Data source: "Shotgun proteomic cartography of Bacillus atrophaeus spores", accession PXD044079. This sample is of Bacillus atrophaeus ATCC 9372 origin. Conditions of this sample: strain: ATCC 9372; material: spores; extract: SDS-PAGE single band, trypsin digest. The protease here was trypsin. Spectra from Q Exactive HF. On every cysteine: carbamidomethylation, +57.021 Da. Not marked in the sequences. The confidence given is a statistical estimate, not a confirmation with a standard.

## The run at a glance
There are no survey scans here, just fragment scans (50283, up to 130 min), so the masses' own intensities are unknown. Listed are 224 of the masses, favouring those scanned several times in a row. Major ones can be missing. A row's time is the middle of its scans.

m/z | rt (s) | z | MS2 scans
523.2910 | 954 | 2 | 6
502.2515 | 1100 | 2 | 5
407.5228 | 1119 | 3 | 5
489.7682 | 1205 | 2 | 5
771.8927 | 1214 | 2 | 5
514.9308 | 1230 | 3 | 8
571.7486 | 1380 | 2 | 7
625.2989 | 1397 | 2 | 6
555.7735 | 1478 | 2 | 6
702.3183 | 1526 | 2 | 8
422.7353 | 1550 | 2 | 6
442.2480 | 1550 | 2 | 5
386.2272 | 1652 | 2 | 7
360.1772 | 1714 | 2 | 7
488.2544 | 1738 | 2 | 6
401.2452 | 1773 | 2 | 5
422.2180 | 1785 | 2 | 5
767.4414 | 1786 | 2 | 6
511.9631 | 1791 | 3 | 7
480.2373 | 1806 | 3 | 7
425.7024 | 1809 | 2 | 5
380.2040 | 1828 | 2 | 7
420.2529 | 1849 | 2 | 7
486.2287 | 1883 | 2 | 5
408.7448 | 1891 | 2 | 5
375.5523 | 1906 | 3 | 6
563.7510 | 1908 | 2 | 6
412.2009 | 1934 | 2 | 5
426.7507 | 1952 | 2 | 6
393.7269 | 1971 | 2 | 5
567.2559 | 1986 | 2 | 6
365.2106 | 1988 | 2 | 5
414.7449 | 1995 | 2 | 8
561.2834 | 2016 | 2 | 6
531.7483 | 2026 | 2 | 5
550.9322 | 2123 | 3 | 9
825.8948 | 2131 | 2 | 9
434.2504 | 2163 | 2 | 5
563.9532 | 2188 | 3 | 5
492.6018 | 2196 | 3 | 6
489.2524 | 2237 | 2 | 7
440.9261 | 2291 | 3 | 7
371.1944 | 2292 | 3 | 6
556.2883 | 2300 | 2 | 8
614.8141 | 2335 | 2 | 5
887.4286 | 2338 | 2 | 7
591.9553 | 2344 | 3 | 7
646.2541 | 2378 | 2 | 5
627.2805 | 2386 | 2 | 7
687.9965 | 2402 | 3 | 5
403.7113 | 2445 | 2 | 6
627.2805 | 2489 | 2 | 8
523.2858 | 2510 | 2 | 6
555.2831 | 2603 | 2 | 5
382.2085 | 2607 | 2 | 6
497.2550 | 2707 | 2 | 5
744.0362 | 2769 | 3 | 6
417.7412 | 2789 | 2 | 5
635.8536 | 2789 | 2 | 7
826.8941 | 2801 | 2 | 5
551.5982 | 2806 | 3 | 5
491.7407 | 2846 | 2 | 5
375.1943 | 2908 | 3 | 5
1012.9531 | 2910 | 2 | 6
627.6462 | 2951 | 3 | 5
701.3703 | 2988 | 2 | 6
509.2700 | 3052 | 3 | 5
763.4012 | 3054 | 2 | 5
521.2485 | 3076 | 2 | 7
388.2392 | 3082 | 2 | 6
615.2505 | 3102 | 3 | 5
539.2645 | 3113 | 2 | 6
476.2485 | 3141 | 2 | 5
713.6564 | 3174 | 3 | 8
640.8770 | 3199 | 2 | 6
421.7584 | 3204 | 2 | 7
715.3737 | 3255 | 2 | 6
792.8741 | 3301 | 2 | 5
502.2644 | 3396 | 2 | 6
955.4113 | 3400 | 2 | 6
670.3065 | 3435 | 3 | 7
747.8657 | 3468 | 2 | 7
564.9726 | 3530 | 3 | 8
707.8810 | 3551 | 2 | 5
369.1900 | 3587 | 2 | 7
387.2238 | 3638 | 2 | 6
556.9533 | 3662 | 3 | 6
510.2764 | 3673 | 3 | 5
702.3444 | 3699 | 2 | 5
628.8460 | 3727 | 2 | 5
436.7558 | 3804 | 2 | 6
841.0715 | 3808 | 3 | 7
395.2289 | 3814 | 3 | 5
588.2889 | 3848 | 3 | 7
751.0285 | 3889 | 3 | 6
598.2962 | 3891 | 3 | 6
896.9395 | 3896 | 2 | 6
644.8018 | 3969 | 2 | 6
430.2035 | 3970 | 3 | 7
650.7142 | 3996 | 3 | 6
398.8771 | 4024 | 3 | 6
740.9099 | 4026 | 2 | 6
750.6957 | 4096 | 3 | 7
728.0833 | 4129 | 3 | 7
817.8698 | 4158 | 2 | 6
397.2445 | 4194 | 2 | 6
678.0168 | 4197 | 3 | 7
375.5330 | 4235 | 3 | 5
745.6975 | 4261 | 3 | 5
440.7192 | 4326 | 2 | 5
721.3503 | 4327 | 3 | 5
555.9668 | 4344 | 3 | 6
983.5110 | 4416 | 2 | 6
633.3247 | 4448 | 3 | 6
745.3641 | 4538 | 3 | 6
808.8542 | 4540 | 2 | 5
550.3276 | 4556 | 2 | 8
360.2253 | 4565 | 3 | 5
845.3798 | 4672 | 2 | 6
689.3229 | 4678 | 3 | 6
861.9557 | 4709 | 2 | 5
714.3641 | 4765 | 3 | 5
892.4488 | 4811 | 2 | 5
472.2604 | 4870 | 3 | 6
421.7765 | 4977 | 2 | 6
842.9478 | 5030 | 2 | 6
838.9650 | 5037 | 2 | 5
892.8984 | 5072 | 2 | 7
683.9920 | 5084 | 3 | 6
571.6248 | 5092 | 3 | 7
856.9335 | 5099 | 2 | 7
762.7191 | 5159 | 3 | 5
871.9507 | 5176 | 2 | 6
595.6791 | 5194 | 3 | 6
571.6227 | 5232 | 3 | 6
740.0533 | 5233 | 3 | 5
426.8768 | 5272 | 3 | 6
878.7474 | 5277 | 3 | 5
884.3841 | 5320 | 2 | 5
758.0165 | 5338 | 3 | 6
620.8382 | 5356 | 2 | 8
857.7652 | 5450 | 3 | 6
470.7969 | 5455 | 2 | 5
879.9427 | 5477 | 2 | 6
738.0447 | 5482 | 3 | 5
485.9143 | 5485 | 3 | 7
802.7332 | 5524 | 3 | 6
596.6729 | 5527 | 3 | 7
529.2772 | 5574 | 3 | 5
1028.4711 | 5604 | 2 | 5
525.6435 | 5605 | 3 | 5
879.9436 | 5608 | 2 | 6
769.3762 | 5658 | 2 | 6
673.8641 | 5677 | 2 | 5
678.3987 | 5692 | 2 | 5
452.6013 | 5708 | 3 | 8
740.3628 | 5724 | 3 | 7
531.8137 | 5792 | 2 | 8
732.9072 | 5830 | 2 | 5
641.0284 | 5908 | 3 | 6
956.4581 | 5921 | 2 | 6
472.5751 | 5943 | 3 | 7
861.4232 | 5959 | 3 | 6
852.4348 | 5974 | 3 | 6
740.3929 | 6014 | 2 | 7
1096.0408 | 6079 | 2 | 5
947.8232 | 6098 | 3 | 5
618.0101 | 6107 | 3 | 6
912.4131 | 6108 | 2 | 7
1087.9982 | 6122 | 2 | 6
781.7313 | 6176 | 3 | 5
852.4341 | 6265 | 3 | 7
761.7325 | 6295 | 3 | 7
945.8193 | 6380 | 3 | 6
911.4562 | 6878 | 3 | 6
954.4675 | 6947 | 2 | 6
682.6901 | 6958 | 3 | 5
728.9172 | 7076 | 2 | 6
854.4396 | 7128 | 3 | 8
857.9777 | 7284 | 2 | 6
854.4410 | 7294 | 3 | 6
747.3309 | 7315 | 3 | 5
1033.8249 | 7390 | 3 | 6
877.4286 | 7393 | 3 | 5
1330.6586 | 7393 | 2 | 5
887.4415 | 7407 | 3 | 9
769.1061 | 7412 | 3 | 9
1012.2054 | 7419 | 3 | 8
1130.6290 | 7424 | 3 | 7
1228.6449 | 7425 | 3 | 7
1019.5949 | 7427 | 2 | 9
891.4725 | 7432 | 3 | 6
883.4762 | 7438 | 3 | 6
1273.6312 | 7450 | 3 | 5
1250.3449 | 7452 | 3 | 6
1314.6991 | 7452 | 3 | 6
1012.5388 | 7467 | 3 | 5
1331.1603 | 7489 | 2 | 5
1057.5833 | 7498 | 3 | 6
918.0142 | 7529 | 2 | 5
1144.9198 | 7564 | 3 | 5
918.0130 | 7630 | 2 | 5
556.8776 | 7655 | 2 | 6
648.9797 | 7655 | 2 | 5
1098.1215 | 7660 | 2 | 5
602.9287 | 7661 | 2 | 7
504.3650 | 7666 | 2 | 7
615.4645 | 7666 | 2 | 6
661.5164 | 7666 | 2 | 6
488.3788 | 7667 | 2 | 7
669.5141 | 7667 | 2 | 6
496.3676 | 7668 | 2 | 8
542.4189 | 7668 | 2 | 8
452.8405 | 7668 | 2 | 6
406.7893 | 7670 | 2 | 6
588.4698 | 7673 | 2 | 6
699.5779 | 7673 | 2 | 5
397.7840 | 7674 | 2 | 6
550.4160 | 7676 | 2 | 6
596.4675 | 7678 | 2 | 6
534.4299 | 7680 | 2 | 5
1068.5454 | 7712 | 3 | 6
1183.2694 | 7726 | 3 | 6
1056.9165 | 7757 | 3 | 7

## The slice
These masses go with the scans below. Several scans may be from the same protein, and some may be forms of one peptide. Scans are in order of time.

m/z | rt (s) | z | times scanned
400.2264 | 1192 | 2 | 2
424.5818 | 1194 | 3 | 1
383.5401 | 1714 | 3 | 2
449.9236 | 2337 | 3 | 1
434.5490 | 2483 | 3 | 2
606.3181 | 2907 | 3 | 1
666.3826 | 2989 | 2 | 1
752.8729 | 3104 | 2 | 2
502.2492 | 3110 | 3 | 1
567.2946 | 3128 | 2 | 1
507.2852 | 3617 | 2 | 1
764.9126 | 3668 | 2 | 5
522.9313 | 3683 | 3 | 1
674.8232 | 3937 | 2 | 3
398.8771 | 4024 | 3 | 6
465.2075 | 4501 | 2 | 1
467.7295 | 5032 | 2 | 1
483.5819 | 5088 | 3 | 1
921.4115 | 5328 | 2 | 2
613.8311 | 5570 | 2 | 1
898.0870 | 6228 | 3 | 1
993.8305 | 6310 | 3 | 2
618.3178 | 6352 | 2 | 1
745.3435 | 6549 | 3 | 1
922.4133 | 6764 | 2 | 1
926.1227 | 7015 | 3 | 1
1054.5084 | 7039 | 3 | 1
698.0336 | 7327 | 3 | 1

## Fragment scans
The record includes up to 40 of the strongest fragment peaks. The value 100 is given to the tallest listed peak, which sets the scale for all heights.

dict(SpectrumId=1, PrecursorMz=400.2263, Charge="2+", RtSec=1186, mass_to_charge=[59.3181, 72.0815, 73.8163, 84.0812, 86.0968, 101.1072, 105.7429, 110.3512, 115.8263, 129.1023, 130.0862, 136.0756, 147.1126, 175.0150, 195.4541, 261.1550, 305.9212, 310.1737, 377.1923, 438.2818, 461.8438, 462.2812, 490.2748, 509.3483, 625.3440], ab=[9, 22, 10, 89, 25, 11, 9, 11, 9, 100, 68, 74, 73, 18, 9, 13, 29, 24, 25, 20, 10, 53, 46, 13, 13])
Labelled peaks: nothing assigned
Assignment: unassigned

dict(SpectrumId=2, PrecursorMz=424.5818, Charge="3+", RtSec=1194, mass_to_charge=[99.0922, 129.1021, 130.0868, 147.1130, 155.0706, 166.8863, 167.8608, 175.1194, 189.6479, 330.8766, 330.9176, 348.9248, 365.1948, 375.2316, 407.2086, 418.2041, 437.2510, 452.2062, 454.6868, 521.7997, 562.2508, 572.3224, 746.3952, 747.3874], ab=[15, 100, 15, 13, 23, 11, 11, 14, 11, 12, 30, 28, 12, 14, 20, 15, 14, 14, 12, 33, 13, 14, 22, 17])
Labelled peaks:
175.1194  y1 +R
375.2316  y3 +IS
746.3952  y6 +EEI
521.7997  y9^2 +PAK
572.3224  y10^2 +T
365.1948  y6-17^2
Assignment: KTPAKEEIISR
Posterior probability: 0.99
Competing matches: none found
Protein: 3-dehydroquinate dehydratase (aroD, A0ABM5LYJ9)

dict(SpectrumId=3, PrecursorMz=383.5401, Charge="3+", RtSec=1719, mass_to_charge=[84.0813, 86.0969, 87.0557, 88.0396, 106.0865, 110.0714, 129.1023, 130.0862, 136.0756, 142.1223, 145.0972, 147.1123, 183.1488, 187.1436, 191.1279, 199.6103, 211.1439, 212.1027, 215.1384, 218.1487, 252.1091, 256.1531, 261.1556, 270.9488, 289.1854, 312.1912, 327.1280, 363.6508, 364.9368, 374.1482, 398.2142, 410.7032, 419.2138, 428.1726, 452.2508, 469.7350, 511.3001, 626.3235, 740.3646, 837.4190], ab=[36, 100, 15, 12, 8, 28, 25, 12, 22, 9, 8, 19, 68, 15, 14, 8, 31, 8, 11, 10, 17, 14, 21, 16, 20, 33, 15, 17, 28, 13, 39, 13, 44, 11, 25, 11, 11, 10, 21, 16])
Labelled peaks:
147.1123  y1 +K
261.1556  y2 +N
398.2142  y3 +H
199.6103  y3^2
511.3001  y4 +I
256.1531  y4^2
626.3235  y5 +D
740.3646  y6 +N
837.4190  y7 +P
419.2138  y7^2
469.7350  y8^2 +T
211.1439  b2 +PL
312.1912  b3 +T
129.1023  y1-18
130.0862  y1-17
410.7032  y7-17^2
183.1488  a2
187.1436  LT-28 internal
212.1027  PN internal
215.1384  LT internal
252.1091  HN internal
327.1280  PND internal
84.0813  Imm-K-17
86.0969  Imm-L/I
87.0557  Imm-N
88.0396  Imm-D
110.0714  Imm-H
Assignment: PLTPNDIHNK
Posterior probability: 0.99
Competing matches: none found
Protein: Cell-division initiation protein (BATR1942_05505, A0ABN3Z7L6)

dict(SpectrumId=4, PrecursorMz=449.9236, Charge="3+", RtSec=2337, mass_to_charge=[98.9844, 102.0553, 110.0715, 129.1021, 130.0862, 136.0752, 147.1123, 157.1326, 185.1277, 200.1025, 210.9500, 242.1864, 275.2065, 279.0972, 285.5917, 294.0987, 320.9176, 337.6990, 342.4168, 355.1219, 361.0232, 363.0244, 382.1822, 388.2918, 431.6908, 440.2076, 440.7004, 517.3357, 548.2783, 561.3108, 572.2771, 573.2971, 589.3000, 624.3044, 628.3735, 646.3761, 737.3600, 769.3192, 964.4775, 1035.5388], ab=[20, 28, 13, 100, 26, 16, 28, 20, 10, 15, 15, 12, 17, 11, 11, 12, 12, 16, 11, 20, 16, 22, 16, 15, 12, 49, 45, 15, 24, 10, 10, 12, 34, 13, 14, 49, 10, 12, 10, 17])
Labelled peaks:
147.1123  y1 +K
275.2065  y2 +K
388.2918  y3 +L
517.3357  y4 +E
646.3761  y5 +E
1035.5388  y8 +M[Oxidation]EI
242.1864  b2 +KI
589.3000  b5 +AM[Oxidation]E
129.1021  y1-18
130.0862  y1-17
572.2771  b5-17
102.0553  Imm-E
Assignment: KIAM[Oxidation]EIEELKK
Posterior probability: 0.99
Competing matches: none found
Protein: Cell-division initiation protein (BATR1942_05505, A0ABN3Z7L6)

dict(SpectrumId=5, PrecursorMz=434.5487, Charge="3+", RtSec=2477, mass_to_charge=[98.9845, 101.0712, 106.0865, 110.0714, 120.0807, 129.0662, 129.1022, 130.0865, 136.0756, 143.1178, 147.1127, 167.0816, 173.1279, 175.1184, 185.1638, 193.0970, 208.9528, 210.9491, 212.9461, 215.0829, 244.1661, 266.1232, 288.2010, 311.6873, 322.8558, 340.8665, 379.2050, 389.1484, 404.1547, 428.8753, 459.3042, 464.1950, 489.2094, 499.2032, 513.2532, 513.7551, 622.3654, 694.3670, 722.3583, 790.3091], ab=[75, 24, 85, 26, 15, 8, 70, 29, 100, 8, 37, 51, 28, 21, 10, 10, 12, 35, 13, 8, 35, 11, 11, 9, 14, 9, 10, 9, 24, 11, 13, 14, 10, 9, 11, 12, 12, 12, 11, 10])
Labelled peaks:
147.1127  y1 +K
244.1661  y2 +P
622.3654  y6
311.6873  y6^2
129.1022  y1-18
130.0865  y1-17
513.2532  y9-17^2
499.2032  b4-18
790.3091  b7-18
464.1950  b8-18^2
101.0712  a1
428.8753  prec-17^3
266.1232  GAH internal
389.1484  MQE internal
110.0714  Imm-H
136.0756  Imm-Y
513.7551  y9-17^2 M+1
Assignment: QMQEYGAHIPK
Posterior probability: 0.90
Competing matches: none found
Protein: 3-dehydroquinate dehydratase (aroD, A0ABM5LYJ9)

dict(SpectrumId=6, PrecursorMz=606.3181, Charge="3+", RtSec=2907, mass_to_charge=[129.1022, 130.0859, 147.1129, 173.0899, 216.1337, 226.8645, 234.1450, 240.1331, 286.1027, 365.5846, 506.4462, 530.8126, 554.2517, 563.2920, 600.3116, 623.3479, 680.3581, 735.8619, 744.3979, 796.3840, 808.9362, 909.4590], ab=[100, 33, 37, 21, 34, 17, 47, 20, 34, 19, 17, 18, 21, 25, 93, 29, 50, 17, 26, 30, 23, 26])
Labelled peaks:
147.1129  y1 +K
234.1450  y2 +S
623.3479  y11^2
680.3581  y12^2 +N
808.9362  y14^2 +EK
735.8619  b13^2
129.1022  y1-18
130.0859  y1-17
216.1337  y2-18
554.2517  b5-18
173.0899  a2
600.3116  prec-18^3
Assignment: EAEKNADRIINESLSK
Posterior probability: 0.90
Competing matches: none found
Protein: Cell-division initiation protein (BATR1942_05505, A0ABN3Z7L6)

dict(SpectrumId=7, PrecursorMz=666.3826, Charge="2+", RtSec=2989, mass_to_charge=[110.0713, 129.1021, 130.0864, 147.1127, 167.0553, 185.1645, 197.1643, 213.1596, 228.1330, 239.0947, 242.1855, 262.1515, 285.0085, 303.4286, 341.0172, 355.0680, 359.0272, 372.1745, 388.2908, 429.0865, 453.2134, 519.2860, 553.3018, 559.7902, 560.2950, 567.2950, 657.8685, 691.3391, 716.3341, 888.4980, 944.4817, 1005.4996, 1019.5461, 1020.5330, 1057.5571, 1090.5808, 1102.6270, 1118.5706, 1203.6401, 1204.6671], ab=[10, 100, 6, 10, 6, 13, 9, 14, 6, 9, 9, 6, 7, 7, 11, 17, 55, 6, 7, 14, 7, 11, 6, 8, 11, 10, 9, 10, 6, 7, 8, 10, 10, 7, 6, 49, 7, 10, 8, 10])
Against scan 4, the neutral mass is about 16.00 Da lighter. Recurring here: scan 4's b2, y1 and y3. Shifted by that mass: that scan's y8 to 1019.5461.
Labelled peaks:
147.1127  y1 +K
388.2908  y3 +LK
888.4980  y7
1019.5461  y8 +M
1090.5808  y9 +A
242.1855  b2 +KI
944.4817  b8
1057.5571  b9 +L
129.1021  y1-18
130.0864  y1-17
657.8685  prec-17^2
372.1745  EIE internal
Assignment: KIAMEIEELKK
Posterior probability: 0.99
Competing matches: none found
Protein: Cell-division initiation protein (BATR1942_05505, A0ABN3Z7L6)

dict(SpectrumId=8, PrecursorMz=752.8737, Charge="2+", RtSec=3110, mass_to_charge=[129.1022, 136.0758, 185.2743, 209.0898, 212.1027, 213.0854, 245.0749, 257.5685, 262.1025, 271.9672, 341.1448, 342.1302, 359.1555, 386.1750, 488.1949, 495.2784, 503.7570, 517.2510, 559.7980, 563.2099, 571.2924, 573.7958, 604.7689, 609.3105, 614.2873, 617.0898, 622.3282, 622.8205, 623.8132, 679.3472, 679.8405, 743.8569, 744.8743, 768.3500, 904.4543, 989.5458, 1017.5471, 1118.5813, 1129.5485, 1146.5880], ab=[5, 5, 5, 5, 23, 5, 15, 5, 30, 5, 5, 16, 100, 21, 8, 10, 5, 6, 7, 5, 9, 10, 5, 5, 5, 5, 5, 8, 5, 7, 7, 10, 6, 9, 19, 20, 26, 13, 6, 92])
Labelled peaks:
262.1025  y2 +NE
359.1555  y3 +P
488.1949  y4 +E
386.1750  b3 +RND
571.2924  b5 +GK
904.4543  b8 +YGL
1017.5471  b9 +I
1146.5880  b10 +E
573.7958  b10^2
622.3282  b11^2 +P
679.3472  b12^2 +N
245.0749  y2-17
341.1448  y3-18
342.1302  y3-17
1129.5485  b10-17
989.5458  a9
743.8569  prec-18^2
212.1027  PN internal
136.0758  Imm-Y
Assignment: RNDGKYGLIEPNE
Posterior probability: 0.99
Competing matches: none found
Protein: Ribosome hibernation promoting factor (hpf, A0ABM5M1D2)

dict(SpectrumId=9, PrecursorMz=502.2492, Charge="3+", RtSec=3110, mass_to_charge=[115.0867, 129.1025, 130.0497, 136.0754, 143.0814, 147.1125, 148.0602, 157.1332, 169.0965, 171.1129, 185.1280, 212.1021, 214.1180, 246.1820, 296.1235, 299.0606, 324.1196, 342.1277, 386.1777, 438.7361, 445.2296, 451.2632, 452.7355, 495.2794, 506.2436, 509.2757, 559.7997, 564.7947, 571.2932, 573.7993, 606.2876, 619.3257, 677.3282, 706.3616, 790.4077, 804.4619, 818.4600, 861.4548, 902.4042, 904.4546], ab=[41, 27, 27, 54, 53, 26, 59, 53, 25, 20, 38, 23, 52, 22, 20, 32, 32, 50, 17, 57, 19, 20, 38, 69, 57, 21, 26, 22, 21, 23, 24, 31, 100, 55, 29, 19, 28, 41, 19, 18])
Same neutral mass as scan 8, in a different charge state and at about the same time. Shared peaks include scan 8's b3, b5, b8 and b10^2.
Labelled peaks:
148.0602  y1 +E
386.1777  b3 +RND
571.2932  b5 +GK
904.4546  b8 +YGL
452.7355  b8^2
509.2757  b9^2 +I
573.7993  b10^2 +E
130.0497  y1-18
342.1277  y3-17
564.7947  b10-18^2
136.0754  Imm-Y
Assignment: RNDGKYGLIEPNE
Posterior probability: 0.99
Competing matches: none found
Protein: Ribosome hibernation promoting factor (hpf, A0ABM5M1D2)

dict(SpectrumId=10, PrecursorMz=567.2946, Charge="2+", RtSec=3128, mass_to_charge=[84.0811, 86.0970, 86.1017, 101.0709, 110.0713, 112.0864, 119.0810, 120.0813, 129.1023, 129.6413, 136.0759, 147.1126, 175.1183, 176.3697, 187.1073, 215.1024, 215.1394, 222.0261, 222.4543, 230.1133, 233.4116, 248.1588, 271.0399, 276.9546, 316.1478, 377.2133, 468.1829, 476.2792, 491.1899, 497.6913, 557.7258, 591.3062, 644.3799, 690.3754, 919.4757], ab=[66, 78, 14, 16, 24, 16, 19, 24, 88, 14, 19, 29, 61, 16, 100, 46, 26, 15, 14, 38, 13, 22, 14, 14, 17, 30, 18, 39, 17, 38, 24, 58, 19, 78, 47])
Labelled peaks:
175.1183  y1 +R
377.2133  y3 +TT
476.2792  y4 +V
591.3062  y5 +D
690.3754  y6 +V
919.4757  y8 +TQ
215.1024  b2 +DV
316.1478  b3 +T
187.1073  a2
230.1133  TQ internal
101.0709  Imm-Q
112.0864  Imm-R-17
Assignment: DVTQVDVTTR
Posterior probability: 0.99
Competing matches: none found
Protein: Collagen-like protein (BATR1942_01380, A0ABM5LU22)

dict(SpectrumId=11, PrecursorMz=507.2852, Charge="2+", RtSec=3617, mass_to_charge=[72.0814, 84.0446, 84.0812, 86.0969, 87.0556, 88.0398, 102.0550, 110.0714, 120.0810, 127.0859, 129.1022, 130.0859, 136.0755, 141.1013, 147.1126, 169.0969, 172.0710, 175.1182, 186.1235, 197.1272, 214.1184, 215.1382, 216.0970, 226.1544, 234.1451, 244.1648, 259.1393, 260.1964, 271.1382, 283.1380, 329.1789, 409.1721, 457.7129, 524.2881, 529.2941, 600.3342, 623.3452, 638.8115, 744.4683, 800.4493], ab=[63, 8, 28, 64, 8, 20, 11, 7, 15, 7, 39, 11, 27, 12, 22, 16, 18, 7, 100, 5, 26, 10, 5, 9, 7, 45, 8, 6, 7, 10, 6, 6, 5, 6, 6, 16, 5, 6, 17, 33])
Labelled peaks:
147.1126  y1 +K
244.1648  y2 +P
600.3342  y6
800.4493  y8 +SI
214.1184  b2 +NV
129.1022  y1-18
130.0859  y1-17
226.1544  y2-18
283.1380  b3-18
87.0556  a1
186.1235  a2
72.0814  Imm-V
84.0446  Imm-E-18
84.0812  Imm-K-17
86.0969  Imm-L/I
102.0550  Imm-E
Assignment: NVSIGEGIPK
Posterior probability: 0.90
Competing matches: none found
Protein: 3-dehydroquinate dehydratase (aroD, A0ABM5LYJ9)

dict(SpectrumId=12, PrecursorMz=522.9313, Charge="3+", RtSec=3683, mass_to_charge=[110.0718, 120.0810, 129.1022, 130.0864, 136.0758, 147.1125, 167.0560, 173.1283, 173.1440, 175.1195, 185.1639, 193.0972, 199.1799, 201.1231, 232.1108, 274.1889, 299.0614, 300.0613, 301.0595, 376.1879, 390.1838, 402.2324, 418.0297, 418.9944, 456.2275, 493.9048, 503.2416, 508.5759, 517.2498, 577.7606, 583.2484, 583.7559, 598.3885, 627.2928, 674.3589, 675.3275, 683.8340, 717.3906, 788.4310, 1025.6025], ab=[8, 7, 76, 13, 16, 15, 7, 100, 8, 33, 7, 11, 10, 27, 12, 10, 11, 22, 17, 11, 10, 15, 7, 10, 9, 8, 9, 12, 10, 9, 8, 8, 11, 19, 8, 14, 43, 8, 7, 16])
Labelled peaks:
175.1195  y1 +R
717.3906  y6
788.4310  y7 +A
577.7606  y10^2 +AQE[Cation:Ca]
627.2928  y11^2 +V
683.8340  y12^2 +L
456.2275  y12^3
201.1231  b2 +SI
675.3275  y12-17^2
173.1283  a2
517.2498  prec-17^3
Assignment: SILVAQEAAEDVKR, carrying a calcium ion in place of two protons (+37.947 Da) at an undetermined site
Posterior probability: 0.40
Competing matches: none found
Protein: Cell-division initiation protein (BATR1942_05505, A0ABN3Z7L6), if the peptide is right

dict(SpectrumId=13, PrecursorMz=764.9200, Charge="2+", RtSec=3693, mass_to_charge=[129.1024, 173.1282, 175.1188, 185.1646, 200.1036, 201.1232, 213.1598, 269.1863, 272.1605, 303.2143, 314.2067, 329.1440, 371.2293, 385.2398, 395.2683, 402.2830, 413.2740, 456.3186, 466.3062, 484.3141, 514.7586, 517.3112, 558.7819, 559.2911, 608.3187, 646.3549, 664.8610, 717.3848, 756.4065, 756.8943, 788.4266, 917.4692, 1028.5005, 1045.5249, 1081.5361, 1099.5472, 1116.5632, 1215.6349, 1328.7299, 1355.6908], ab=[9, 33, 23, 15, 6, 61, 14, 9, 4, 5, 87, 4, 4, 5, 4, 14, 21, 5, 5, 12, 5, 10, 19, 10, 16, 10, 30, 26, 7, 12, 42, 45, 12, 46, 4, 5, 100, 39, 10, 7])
Labelled peaks:
175.1188  y1 +R
303.2143  y2 +K
402.2830  y3 +V
517.3112  y4 +D
646.3549  y5 +E
717.3848  y6 +A
788.4266  y7 +A
917.4692  y8 +E
1045.5249  y9 +Q
1116.5632  y10 +A
558.7819  y10^2
1215.6349  y11 +V
608.3187  y11^2
1328.7299  y12 +L
664.8610  y12^2
201.1232  b2 +SI
314.2067  b3 +L
413.2740  b4 +V
484.3141  b5 +A
1028.5005  y9-17
514.7586  y9-17^2
1099.5472  y10-17
395.2683  b4-18
466.3062  b5-18
173.1282  a2
456.3186  a5
756.4065  prec-17^2
185.1646  LV-28 internal
200.1036  AQ internal
213.1598  LV internal
329.1440  AQE internal
Assignment: SILVAQEAAEDVKR
Posterior probability: 0.99
Competing matches: none found
Protein: Cell-division initiation protein (BATR1942_05505, A0ABN3Z7L6)

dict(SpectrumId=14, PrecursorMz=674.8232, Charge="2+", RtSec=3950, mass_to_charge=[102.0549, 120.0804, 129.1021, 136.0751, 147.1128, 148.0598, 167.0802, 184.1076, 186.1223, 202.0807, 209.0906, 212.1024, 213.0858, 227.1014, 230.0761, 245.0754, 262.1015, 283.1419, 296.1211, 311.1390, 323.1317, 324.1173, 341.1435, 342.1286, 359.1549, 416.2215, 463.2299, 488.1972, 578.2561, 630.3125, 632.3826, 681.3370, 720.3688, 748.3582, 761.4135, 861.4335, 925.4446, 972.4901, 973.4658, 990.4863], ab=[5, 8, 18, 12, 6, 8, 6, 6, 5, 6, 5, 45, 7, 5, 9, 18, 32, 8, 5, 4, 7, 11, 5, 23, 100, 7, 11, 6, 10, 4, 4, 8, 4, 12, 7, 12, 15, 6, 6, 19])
Compared with scan 8, the neutral mass is about 156.10 Da lighter. Shared peaks include scan 8's y2, y3 and y4. Moved by the same mass: scan 8's b3 to 230.0761 (b2 here), b8 to 748.3582 (b7 here), b10 to 990.4863 (b9 here).
Labelled peaks:
148.0598  y1 +E
262.1015  y2 +N
359.1549  y3 +P
488.1972  y4 +E
230.0761  b2 +ND
578.2561  b5 +GKY
748.3582  b7 +GL
990.4863  b9 +IE
245.0754  y2-17
341.1435  y3-18
342.1286  y3-17
973.4658  b9-17
202.0807  a2
720.3688  a7
184.1076  PN-28 internal
186.1223  GK internal
209.0906  EP-18 internal
212.1024  PN internal
227.1014  EP internal
102.0549  Imm-E
136.0751  Imm-Y
Assignment: NDGKYGLIEPNE
Posterior probability: 0.99
Competing matches: none found
Protein: Ribosome hibernation promoting factor (hpf, A0ABM5M1D2)

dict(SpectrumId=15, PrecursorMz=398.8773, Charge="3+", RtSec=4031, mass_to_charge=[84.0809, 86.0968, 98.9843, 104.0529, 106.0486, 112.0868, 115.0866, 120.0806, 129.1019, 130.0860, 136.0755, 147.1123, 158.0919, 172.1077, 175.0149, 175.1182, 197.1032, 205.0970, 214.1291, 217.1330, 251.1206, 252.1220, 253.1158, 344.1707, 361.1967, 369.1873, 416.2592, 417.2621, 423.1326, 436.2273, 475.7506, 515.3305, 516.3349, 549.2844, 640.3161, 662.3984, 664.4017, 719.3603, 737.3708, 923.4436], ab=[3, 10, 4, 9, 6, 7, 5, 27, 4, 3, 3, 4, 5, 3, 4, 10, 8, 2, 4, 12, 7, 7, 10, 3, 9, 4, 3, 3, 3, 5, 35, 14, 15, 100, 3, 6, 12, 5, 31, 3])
Labelled peaks: nothing assigned
Assignment: none found

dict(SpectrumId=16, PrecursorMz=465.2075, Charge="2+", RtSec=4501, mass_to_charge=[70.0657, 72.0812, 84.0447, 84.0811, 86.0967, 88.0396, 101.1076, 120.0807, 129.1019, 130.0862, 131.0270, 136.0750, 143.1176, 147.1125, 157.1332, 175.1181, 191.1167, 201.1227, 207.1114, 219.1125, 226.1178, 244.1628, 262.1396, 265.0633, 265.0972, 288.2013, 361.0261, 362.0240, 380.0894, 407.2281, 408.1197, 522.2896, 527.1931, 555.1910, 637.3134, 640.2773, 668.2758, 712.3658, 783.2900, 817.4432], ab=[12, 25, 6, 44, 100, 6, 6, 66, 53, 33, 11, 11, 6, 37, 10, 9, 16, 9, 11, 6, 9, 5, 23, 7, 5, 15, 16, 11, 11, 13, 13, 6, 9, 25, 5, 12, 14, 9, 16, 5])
Labelled peaks:
147.1125  y1 +K
262.1396  y2 +D
522.2896  y4 +FL
408.1197  b3 +M[Oxidation]ME
555.1910  b4 +F
668.2758  b5 +L
783.2900  b6 +D
129.1019  y1-18
130.0862  y1-17
527.1931  a4
640.2773  a5
84.0447  Imm-E-18
84.0811  Imm-K-17
86.0967  Imm-L/I
88.0396  Imm-D
101.1076  Imm-K
120.0807  Imm-F
Assignment: M[Oxidation]MEFLDK
Posterior probability: 0.85
Competing matches: MM[Oxidation]EFLDK (confidence 0.10)
Protein: Uncharacterized protein (BATR1942_01680, A0ABN3Z5S0)

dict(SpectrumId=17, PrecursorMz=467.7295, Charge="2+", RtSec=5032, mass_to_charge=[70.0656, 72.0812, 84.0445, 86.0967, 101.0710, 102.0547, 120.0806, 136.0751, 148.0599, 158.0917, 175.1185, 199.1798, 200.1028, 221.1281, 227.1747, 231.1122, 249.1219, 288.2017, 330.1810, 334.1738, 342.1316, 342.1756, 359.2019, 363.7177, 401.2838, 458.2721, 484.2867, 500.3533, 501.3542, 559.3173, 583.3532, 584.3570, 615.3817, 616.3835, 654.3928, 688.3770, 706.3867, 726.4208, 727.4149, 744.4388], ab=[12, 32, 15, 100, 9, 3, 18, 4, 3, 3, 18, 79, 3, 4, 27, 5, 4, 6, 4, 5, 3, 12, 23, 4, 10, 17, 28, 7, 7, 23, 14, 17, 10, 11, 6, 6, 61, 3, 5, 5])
Labelled peaks:
148.0599  y1 +E
334.1738  b3 +YGL
342.1316  y3-17
70.0656  Imm-P
84.0445  Imm-E-18
86.0967  Imm-L/I
102.0547  Imm-E
136.0751  Imm-Y
Assignment: YGLIEPNE
Posterior probability: 0.90
Competing matches: none found
Protein: Ribosome hibernation promoting factor (hpf, A0ABM5M1D2)
Apparently also in the isolation window: LIFTVPSR (2+, m/z 466.78): y1 175.1185, b2 227.1747, y3 359.2019, y4 458.2721, y5 559.3173, y6 706.3867

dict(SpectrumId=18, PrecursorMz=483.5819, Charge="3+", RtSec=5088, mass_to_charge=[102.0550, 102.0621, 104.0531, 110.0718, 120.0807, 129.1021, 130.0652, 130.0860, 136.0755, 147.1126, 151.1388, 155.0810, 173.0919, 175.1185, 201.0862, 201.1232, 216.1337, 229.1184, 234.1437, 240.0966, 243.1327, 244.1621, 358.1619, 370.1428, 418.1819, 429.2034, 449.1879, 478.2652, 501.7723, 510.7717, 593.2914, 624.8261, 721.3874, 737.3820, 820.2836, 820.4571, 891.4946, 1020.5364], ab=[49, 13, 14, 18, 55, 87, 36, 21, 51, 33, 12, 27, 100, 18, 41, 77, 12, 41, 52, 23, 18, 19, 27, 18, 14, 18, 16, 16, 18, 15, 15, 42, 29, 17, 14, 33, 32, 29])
Labelled peaks:
147.1126  y1 +K
234.1437  y2 +S
478.2652  y4 +MI
593.2914  y5 +D
721.3874  y6 +K
820.4571  y7 +V
891.4946  y8 +A
1020.5364  y9 +E
510.7717  y9^2
624.8261  y11^2 +DL
201.0862  b2 +AE
129.1021  y1-18
130.0860  y1-17
216.1337  y2-18
173.0919  a2
201.1232  IS internal
229.1184  DL internal
243.1327  LE internal
358.1619  EDL internal
102.0550  Imm-E
104.0531  Imm-M
Assignment: AEDLEAVKDMISK
Posterior probability: 0.99
Competing matches: none found
Protein: 3-dehydroquinate dehydratase (aroD, A0ABM5LYJ9)

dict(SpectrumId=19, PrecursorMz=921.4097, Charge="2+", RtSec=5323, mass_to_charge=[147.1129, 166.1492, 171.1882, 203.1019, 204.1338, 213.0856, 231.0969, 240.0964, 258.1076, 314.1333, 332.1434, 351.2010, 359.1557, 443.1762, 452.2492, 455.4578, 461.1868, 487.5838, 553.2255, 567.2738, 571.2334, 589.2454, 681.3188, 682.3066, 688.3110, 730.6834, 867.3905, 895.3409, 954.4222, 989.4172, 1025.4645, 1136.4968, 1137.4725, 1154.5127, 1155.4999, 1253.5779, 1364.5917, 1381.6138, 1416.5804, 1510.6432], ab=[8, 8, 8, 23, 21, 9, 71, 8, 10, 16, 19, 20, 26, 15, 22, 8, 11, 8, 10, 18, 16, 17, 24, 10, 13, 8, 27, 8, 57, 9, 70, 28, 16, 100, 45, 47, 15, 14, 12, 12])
Labelled peaks:
147.1129  y1 +K
204.1338  y2 +G
351.2010  y3 +F
452.2492  y4 +T
567.2738  y5 +D
681.3188  y6 +N
867.3905  y7 +W
954.4222  y8 +S
1025.4645  y9 +A
1154.5127  y10 +E
1253.5779  y11 +V
231.0969  b2 +TE
332.1434  b3 +T
461.1868  b4 +E
589.2454  b5 +Q
688.3110  b6 +V
1136.4968  y10-18
1137.4725  y10-17
1364.5917  y12-17
682.3066  y12-18^2
213.0856  b2-18
314.1333  b3-18
443.1762  b4-18
571.2334  b5-18
203.1019  a2
240.0964  EQ-18 internal
258.1076  EQ internal
359.1557  TEQ internal
Assignment: TETEQVEASWNDTFGK
Posterior probability: 0.99
Competing matches: none found
Protein: 6-phospho-alpha-glucosidase (BATR1942_01695, A0ABN3Z6S0)

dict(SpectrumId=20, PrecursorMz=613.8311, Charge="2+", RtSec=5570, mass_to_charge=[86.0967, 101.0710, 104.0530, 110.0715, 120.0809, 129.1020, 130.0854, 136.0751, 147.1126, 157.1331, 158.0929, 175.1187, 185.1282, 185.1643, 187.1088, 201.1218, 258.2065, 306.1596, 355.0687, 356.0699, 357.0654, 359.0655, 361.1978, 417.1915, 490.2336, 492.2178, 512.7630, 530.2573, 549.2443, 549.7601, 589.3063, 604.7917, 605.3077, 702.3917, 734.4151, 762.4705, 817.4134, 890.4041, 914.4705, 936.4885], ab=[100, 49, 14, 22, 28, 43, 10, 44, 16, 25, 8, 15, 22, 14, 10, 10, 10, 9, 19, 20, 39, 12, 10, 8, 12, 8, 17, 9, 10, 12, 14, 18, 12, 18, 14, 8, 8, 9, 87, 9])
Labelled peaks:
175.1187  y1 +R
361.1978  y2 +W
589.3063  y4 +VE
702.3917  y5 +I
817.4134  y6 +D
914.4705  y7 +P
185.1282  b2 +AL
158.0929  y1-17
512.7630  y8-18^2
157.1331  a2
86.0967  Imm-L/I
101.0710  Imm-Q
Assignment: ALQPDIVEWR
Posterior probability: 0.99
Competing matches: none found
Protein: 3-dehydroquinate dehydratase (aroD, A0ABM5LYJ9)

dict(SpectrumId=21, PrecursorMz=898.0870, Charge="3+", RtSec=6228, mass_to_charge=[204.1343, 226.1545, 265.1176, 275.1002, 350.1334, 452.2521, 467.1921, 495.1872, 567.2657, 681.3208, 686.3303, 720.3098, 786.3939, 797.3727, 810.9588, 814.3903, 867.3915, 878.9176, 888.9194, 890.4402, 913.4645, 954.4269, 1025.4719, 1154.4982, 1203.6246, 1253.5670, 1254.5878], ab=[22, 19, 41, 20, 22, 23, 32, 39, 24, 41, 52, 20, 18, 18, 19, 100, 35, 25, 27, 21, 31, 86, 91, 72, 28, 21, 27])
Relative to scan 19, this peptide measures about 850.43 Da heavier. Shared peaks include scan 19's y2, y4, y6, y7, y8, y9, y10 and y11.
Labelled peaks:
204.1343  y2 +GK
452.2521  y4 +TF
681.3208  y6 +ND
867.3915  y7 +W
954.4269  y8 +S
1025.4719  y9 +A
1154.4982  y10 +E
1253.5670  y11 +V
350.1334  b3 +EYG
797.3727  y14-18^2
275.1002  b2-18
495.1872  b4-18
265.1176  a2
226.1545  PK internal
686.3303  PKTETE internal
Assignment: EYGYIPKTETEQVEASWNDTFGK
Posterior probability: 0.90
Competing matches: none found
Protein: 6-phospho-alpha-glucosidase (BATR1942_01695, A0ABN3Z6S0)

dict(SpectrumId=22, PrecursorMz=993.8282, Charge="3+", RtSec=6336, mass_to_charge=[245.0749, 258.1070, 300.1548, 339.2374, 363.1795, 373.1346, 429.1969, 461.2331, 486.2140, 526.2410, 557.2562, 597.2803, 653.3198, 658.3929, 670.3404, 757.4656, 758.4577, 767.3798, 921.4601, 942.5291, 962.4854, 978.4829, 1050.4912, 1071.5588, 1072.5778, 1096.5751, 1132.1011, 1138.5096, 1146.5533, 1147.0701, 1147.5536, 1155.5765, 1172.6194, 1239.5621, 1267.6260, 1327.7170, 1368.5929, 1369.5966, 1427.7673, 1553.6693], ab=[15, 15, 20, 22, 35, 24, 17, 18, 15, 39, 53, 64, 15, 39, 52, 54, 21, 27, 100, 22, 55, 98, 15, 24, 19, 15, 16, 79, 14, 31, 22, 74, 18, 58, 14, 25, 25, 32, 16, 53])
Labelled peaks:
363.1795  y3 +GMR
526.2410  y4 +Y
597.2803  y5 +A
921.4601  y9
461.2331  y9^2
978.4829  y10 +G
1138.5096  y11 +C
1239.5621  y12 +T
1368.5929  y13 +E
1553.6693  y15 +GQ
1050.4912  y20^2
1155.5765  y22^2 +PL
300.1548  b3 +ALD
429.1969  b4 +E
557.2562  b5 +Q
670.3404  b6 +I
767.3798  b7 +P
1327.7170  b12
1146.5533  y22-18^2
1147.0701  y22-17^2
1267.6260  y24-17^2
653.3198  b6-17
245.0749  DE internal
258.1070  EQ internal
339.2374  PLK internal
373.1346  DEQ internal
658.3929  PLKYGV internal
1369.5966  y13 M+1
Assignment: ALDEQIPLKYGVVGQETCGPGGIAYGMR
Posterior probability: 0.99
Competing matches: none found
Protein: 6-phospho-alpha-glucosidase (BATR1942_01695, A0ABN3Z6S0)

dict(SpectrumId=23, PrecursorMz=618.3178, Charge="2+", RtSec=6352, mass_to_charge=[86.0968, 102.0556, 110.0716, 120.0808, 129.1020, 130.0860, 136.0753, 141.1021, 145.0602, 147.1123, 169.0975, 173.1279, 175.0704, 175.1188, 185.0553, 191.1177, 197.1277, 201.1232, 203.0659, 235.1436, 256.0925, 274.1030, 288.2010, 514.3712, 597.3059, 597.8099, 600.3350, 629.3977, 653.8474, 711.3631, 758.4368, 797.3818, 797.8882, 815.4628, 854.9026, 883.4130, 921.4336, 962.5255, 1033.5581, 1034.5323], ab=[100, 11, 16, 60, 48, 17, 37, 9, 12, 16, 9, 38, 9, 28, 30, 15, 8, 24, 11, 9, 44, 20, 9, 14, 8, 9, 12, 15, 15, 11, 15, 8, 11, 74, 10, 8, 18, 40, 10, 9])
Labelled peaks:
175.1188  y1 +R
288.2010  y2 +L
514.3712  y4 +II
629.3977  y5 +D
758.4368  y6 +E
815.4628  y7 +G
962.5255  y8 +F
1033.5581  y9 +A
203.0659  b2 +DS
274.1030  b3 +A
185.0553  b2-18
256.0925  b3-18
175.0704  a2
86.0968  Imm-L/I
102.0556  Imm-E
120.0808  Imm-F
Assignment: DSAFGEDIILR
Posterior probability: 0.99
Competing matches: none found
Protein: DUF4263 domain-containing protein (BATR1942_00120, A0ABM5LSY5)

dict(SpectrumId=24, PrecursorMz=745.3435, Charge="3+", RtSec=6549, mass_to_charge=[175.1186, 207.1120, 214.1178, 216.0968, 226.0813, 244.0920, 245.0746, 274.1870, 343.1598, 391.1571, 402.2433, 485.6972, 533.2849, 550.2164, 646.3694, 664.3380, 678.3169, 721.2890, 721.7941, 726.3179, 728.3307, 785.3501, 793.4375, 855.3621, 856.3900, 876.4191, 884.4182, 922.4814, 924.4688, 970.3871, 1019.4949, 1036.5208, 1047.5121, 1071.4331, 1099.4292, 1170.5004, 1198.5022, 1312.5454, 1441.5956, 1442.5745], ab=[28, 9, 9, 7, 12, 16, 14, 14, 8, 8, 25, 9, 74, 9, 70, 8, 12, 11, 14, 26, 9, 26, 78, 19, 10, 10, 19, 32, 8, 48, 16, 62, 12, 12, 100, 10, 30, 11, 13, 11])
Labelled peaks:
175.1186  y1 +R
274.1870  y2 +V
402.2433  y3 +Q
533.2849  y4 +M
646.3694  y5 +L
793.4375  y6 +F
922.4814  y7 +E
1036.5208  y8 +N
726.3179  b6
855.3621  b7 +E
970.3871  b8 +D
485.6972  b8^2
1099.4292  b9 +E
550.2164  b9^2
1198.5022  b10 +V
1312.5454  b11 +N
1441.5956  b12 +E
721.2890  b12^2
1019.4949  y8-17
207.1120  a2
1071.4331  a9
1170.5004  a10
214.1178  VN internal
216.0968  NE-28 internal
226.0813  NE-18 internal
244.0920  NE internal
245.0746  DE internal
343.1598  EVN internal
391.1571  NEF internal
721.7941  b12^2 M+1
Assignment: SFRGYDEDEVNEFLMQVR
Posterior probability: 0.99
Competing matches: none found
Protein: Cell-division initiation protein (BATR1942_05505, A0ABN3Z7L6)

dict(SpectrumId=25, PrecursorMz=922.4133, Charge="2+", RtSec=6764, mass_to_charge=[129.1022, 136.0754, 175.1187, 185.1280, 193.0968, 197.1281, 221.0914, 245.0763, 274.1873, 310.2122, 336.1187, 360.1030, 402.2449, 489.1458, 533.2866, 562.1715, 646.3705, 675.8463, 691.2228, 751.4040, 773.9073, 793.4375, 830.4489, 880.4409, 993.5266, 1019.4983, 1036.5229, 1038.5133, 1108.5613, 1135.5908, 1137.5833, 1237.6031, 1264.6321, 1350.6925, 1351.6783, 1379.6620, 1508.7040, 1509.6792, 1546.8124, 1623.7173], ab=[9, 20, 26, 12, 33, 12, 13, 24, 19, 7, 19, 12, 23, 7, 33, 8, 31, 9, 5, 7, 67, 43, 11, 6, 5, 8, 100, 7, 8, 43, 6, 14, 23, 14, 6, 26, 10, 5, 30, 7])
Compared with scan 24, the neutral mass is about 390.20 Da lighter. The peaks in common include that scan's y1, y2, y3, y4, y5, y6 and y8. Shifted by that mass: scan 24's b6 to 336.1187 (b3 here).
Labelled peaks:
175.1187  y1 +R
274.1873  y2 +V
402.2449  y3 +Q
533.2866  y4 +M
646.3705  y5 +L
793.4375  y6 +F
1036.5229  y8 +NE
1135.5908  y9 +V
1264.6321  y10 +E
1379.6620  y11 +D
1508.7040  y12 +E
1623.7173  y13 +D
221.0914  b2 +GY
336.1187  b3 +D
1019.4983  y8-17
562.1715  b5-18
691.2228  b6-18
193.0968  a2
245.0763  DE internal
360.1030  DED internal
489.1458  DEDE internal
136.0754  Imm-Y
Assignment: GYDEDEVNEFLMQVR
Posterior probability: 0.99
Competing matches: none found
Protein: Cell-division initiation protein (BATR1942_05505, A0ABN3Z7L6)

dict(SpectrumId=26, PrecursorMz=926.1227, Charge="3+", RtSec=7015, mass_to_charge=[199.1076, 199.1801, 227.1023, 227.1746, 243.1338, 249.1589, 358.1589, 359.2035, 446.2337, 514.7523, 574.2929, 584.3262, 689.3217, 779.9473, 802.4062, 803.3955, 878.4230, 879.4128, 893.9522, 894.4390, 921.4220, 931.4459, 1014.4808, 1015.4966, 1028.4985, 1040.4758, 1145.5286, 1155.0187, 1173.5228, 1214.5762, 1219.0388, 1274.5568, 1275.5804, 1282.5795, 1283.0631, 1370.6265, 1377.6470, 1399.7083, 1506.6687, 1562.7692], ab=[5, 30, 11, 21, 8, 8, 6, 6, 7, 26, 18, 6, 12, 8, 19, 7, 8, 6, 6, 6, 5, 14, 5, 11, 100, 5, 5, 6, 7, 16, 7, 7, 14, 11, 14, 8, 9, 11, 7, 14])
Labelled peaks:
359.2035  y3 +PSR
446.2337  y4 +S
574.2929  y5 +Q
689.3217  y6 +D
802.4062  y7 +L
931.4459  y8 +E
1028.4985  y9 +P
514.7523  y9^2
1214.5762  y10 +W
1377.6470  y11 +Y
1506.6687  y12 +E
1040.4758  y17^2
1219.0388  y20^2 +EDL
1275.5804  y21^2 +L
227.1746  b2 +LI
584.3262  b5 +LED
1399.7083  b12
1562.7692  b13 +Y
1145.5286  y19-18^2
199.1801  a2
199.1076  PE-28 internal
227.1023  PE internal
243.1338  LE internal
358.1589  LED internal
Assignment: LILEDLMEANKEYWPELDQSPSR
Posterior probability: 0.99
Competing matches: none found
Protein: 6-phospho-alpha-glucosidase (BATR1942_01695, A0ABN3Z6S0)

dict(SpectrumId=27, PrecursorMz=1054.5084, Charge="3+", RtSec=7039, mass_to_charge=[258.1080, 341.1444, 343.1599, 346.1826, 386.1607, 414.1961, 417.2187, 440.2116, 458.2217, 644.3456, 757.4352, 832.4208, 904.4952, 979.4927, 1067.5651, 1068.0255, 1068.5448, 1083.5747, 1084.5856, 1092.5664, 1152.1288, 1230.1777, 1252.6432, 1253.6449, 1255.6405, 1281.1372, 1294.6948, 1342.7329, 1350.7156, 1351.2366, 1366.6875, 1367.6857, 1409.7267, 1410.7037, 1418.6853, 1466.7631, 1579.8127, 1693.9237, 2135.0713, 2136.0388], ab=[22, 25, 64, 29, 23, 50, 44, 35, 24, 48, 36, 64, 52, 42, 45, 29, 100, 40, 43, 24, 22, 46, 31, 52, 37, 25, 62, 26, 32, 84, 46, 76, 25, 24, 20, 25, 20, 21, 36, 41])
Labelled peaks:
832.4208  y7
979.4927  y8 +F
1092.5664  y9 +L
1255.6405  y10 +Y
1418.6853  y11 +Y
2135.0713  y17
1068.0255  y17^2
1281.1372  y21^2
343.1599  b3 +DVQ
414.1961  b4 +A
258.1080  AAD internal
Assignment: DVQAADPDTLPNTYLQYYLFPDDMVKK as its M+1 isotope
Posterior probability: 0.90
Competing matches: none found
Protein: 6-phospho-alpha-glucosidase (BATR1942_01695, A0ABN3Z6S0)

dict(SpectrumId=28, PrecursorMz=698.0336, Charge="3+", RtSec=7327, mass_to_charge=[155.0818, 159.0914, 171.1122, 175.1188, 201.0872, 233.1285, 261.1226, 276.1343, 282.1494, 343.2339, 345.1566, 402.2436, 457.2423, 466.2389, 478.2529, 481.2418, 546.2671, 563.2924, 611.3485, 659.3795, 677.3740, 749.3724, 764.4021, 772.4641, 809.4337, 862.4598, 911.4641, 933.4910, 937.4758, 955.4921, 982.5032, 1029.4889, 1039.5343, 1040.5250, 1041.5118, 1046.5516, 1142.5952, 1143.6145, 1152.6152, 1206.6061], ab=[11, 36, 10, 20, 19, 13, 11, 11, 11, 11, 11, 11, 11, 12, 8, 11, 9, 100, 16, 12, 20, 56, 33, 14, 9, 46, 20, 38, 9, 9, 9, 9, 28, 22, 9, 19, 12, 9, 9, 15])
Labelled peaks:
175.1188  y1 +R
466.2389  y4 +GFS
563.2924  y5 +P
282.1494  y5^2
749.3724  y6 +W
862.4598  y7 +L
933.4910  y8 +A
1206.6061  y10 +CL
982.5032  y18^2
611.3485  b7
546.2671  y5-17
481.2418  b6-17
1029.4889  b10-17
155.0818  PG internal
171.1122  IG internal
276.1343  FQ internal
345.1566  CLA internal
159.0914  Imm-W
Assignment: QAIGAGLFQCLALWPGFSR
Posterior probability: 0.99
Competing matches: none found
Protein: Undecaprenyl-diphosphatase (uppP, A0ABM5M0N4)
Apparently also in the isolation window: EAVPYLTYLGAFSFQVQR (3+, m/z 697.03): b2 201.0872, y3 402.2436, y5 677.3740, y6 764.4021, y9 1039.5343, y10 1152.6152

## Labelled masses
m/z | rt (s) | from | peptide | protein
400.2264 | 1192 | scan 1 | unassigned | -
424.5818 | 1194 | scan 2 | KTPAKEEIISR | aroD
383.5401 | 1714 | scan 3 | PLTPNDIHNK | Cell-division initiation protein (A0ABN3Z7L6)
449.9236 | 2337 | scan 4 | KIAM[Oxidation]EIEELKK | Cell-division initiation protein (A0ABN3Z7L6)
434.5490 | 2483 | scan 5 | QMQEYGAHIPK | aroD
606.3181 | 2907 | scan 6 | EAEKNADRIINESLSK | Cell-division initiation protein (A0ABN3Z7L6)
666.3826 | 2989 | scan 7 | KIAMEIEELKK | Cell-division initiation protein (A0ABN3Z7L6)
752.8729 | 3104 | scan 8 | RNDGKYGLIEPNE | hpf
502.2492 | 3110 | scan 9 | RNDGKYGLIEPNE | hpf
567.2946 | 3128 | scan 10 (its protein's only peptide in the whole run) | DVTQVDVTTR | Collagen-like protein (A0ABM5LU22) (rests on one peptide)
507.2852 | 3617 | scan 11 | NVSIGEGIPK | aroD
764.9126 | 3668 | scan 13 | SILVAQEAAEDVKR | Cell-division initiation protein (A0ABN3Z7L6)
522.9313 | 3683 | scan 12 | SILVAQEAAEDVKR with a calcium ion in place of two protons (+37.947 Da) (unlocalised) (only a guess) | Cell-division initiation protein (A0ABN3Z7L6), if the peptide is right
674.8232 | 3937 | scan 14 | NDGKYGLIEPNE | hpf
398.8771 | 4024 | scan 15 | unassigned | -
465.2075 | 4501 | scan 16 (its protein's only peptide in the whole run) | M[Oxidation]MEFLDK (site uncertain) | Uncharacterized protein (A0ABN3Z5S0) (rests on one peptide)
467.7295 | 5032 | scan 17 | YGLIEPNE | hpf
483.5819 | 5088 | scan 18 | AEDLEAVKDMISK | aroD
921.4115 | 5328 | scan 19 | TETEQVEASWNDTFGK | 6-phospho-alpha-glucosidase (A0ABN3Z6S0)
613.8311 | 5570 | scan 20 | ALQPDIVEWR | aroD
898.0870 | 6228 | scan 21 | EYGYIPKTETEQVEASWNDTFGK | 6-phospho-alpha-glucosidase (A0ABN3Z6S0)
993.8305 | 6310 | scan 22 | ALDEQIPLKYGVVGQETCGPGGIAYGMR | 6-phospho-alpha-glucosidase (A0ABN3Z6S0)
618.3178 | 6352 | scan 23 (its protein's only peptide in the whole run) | DSAFGEDIILR | DUF4263 domain-containing protein (A0ABM5LSY5) (rests on one peptide)
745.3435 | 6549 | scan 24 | SFRGYDEDEVNEFLMQVR | Cell-division initiation protein (A0ABN3Z7L6)
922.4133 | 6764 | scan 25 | GYDEDEVNEFLMQVR | Cell-division initiation protein (A0ABN3Z7L6)
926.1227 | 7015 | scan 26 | LILEDLMEANKEYWPELDQSPSR | 6-phospho-alpha-glucosidase (A0ABN3Z6S0)
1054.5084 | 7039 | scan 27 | DVQAADPDTLPNTYLQYYLFPDDMVKK as its M+1 isotope | 6-phospho-alpha-glucosidase (A0ABN3Z6S0)
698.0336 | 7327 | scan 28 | QAIGAGLFQCLALWPGFSR | uppP

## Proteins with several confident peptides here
- Scans 2, 5, 11, 18 and 20: 5 peptides of 3-dehydroquinate dehydratase (aroD, A0ABM5LYJ9). These scans cover residues 8-17, 39-48, 55-67, 145-155 and 158-168 of its 251 residues.
- Scans 3, 4, 6, 7, 13, 24 and 25: 6 peptides of Cell-division initiation protein (BATR1942_05505, A0ABN3Z7L6). These scans cover residues 2-11, 16-33, 70-83, 95-110 and 113-123 of its 164 residues. Scan 12 may belong here too.
- Scans 8, 9, 14 and 17: 3 peptides of Ribosome hibernation promoting factor (hpf, A0ABM5M1D2). These scans cover residues 176-188 of its 188 residues.
- Scans 19, 21, 22, 26 and 27: 5 peptides of 6-phospho-alpha-glucosidase (BATR1942_01695, A0ABN3Z6S0). These scans cover residues 96-123, 227-249, 252-278 and 425-447 of its 449 residues.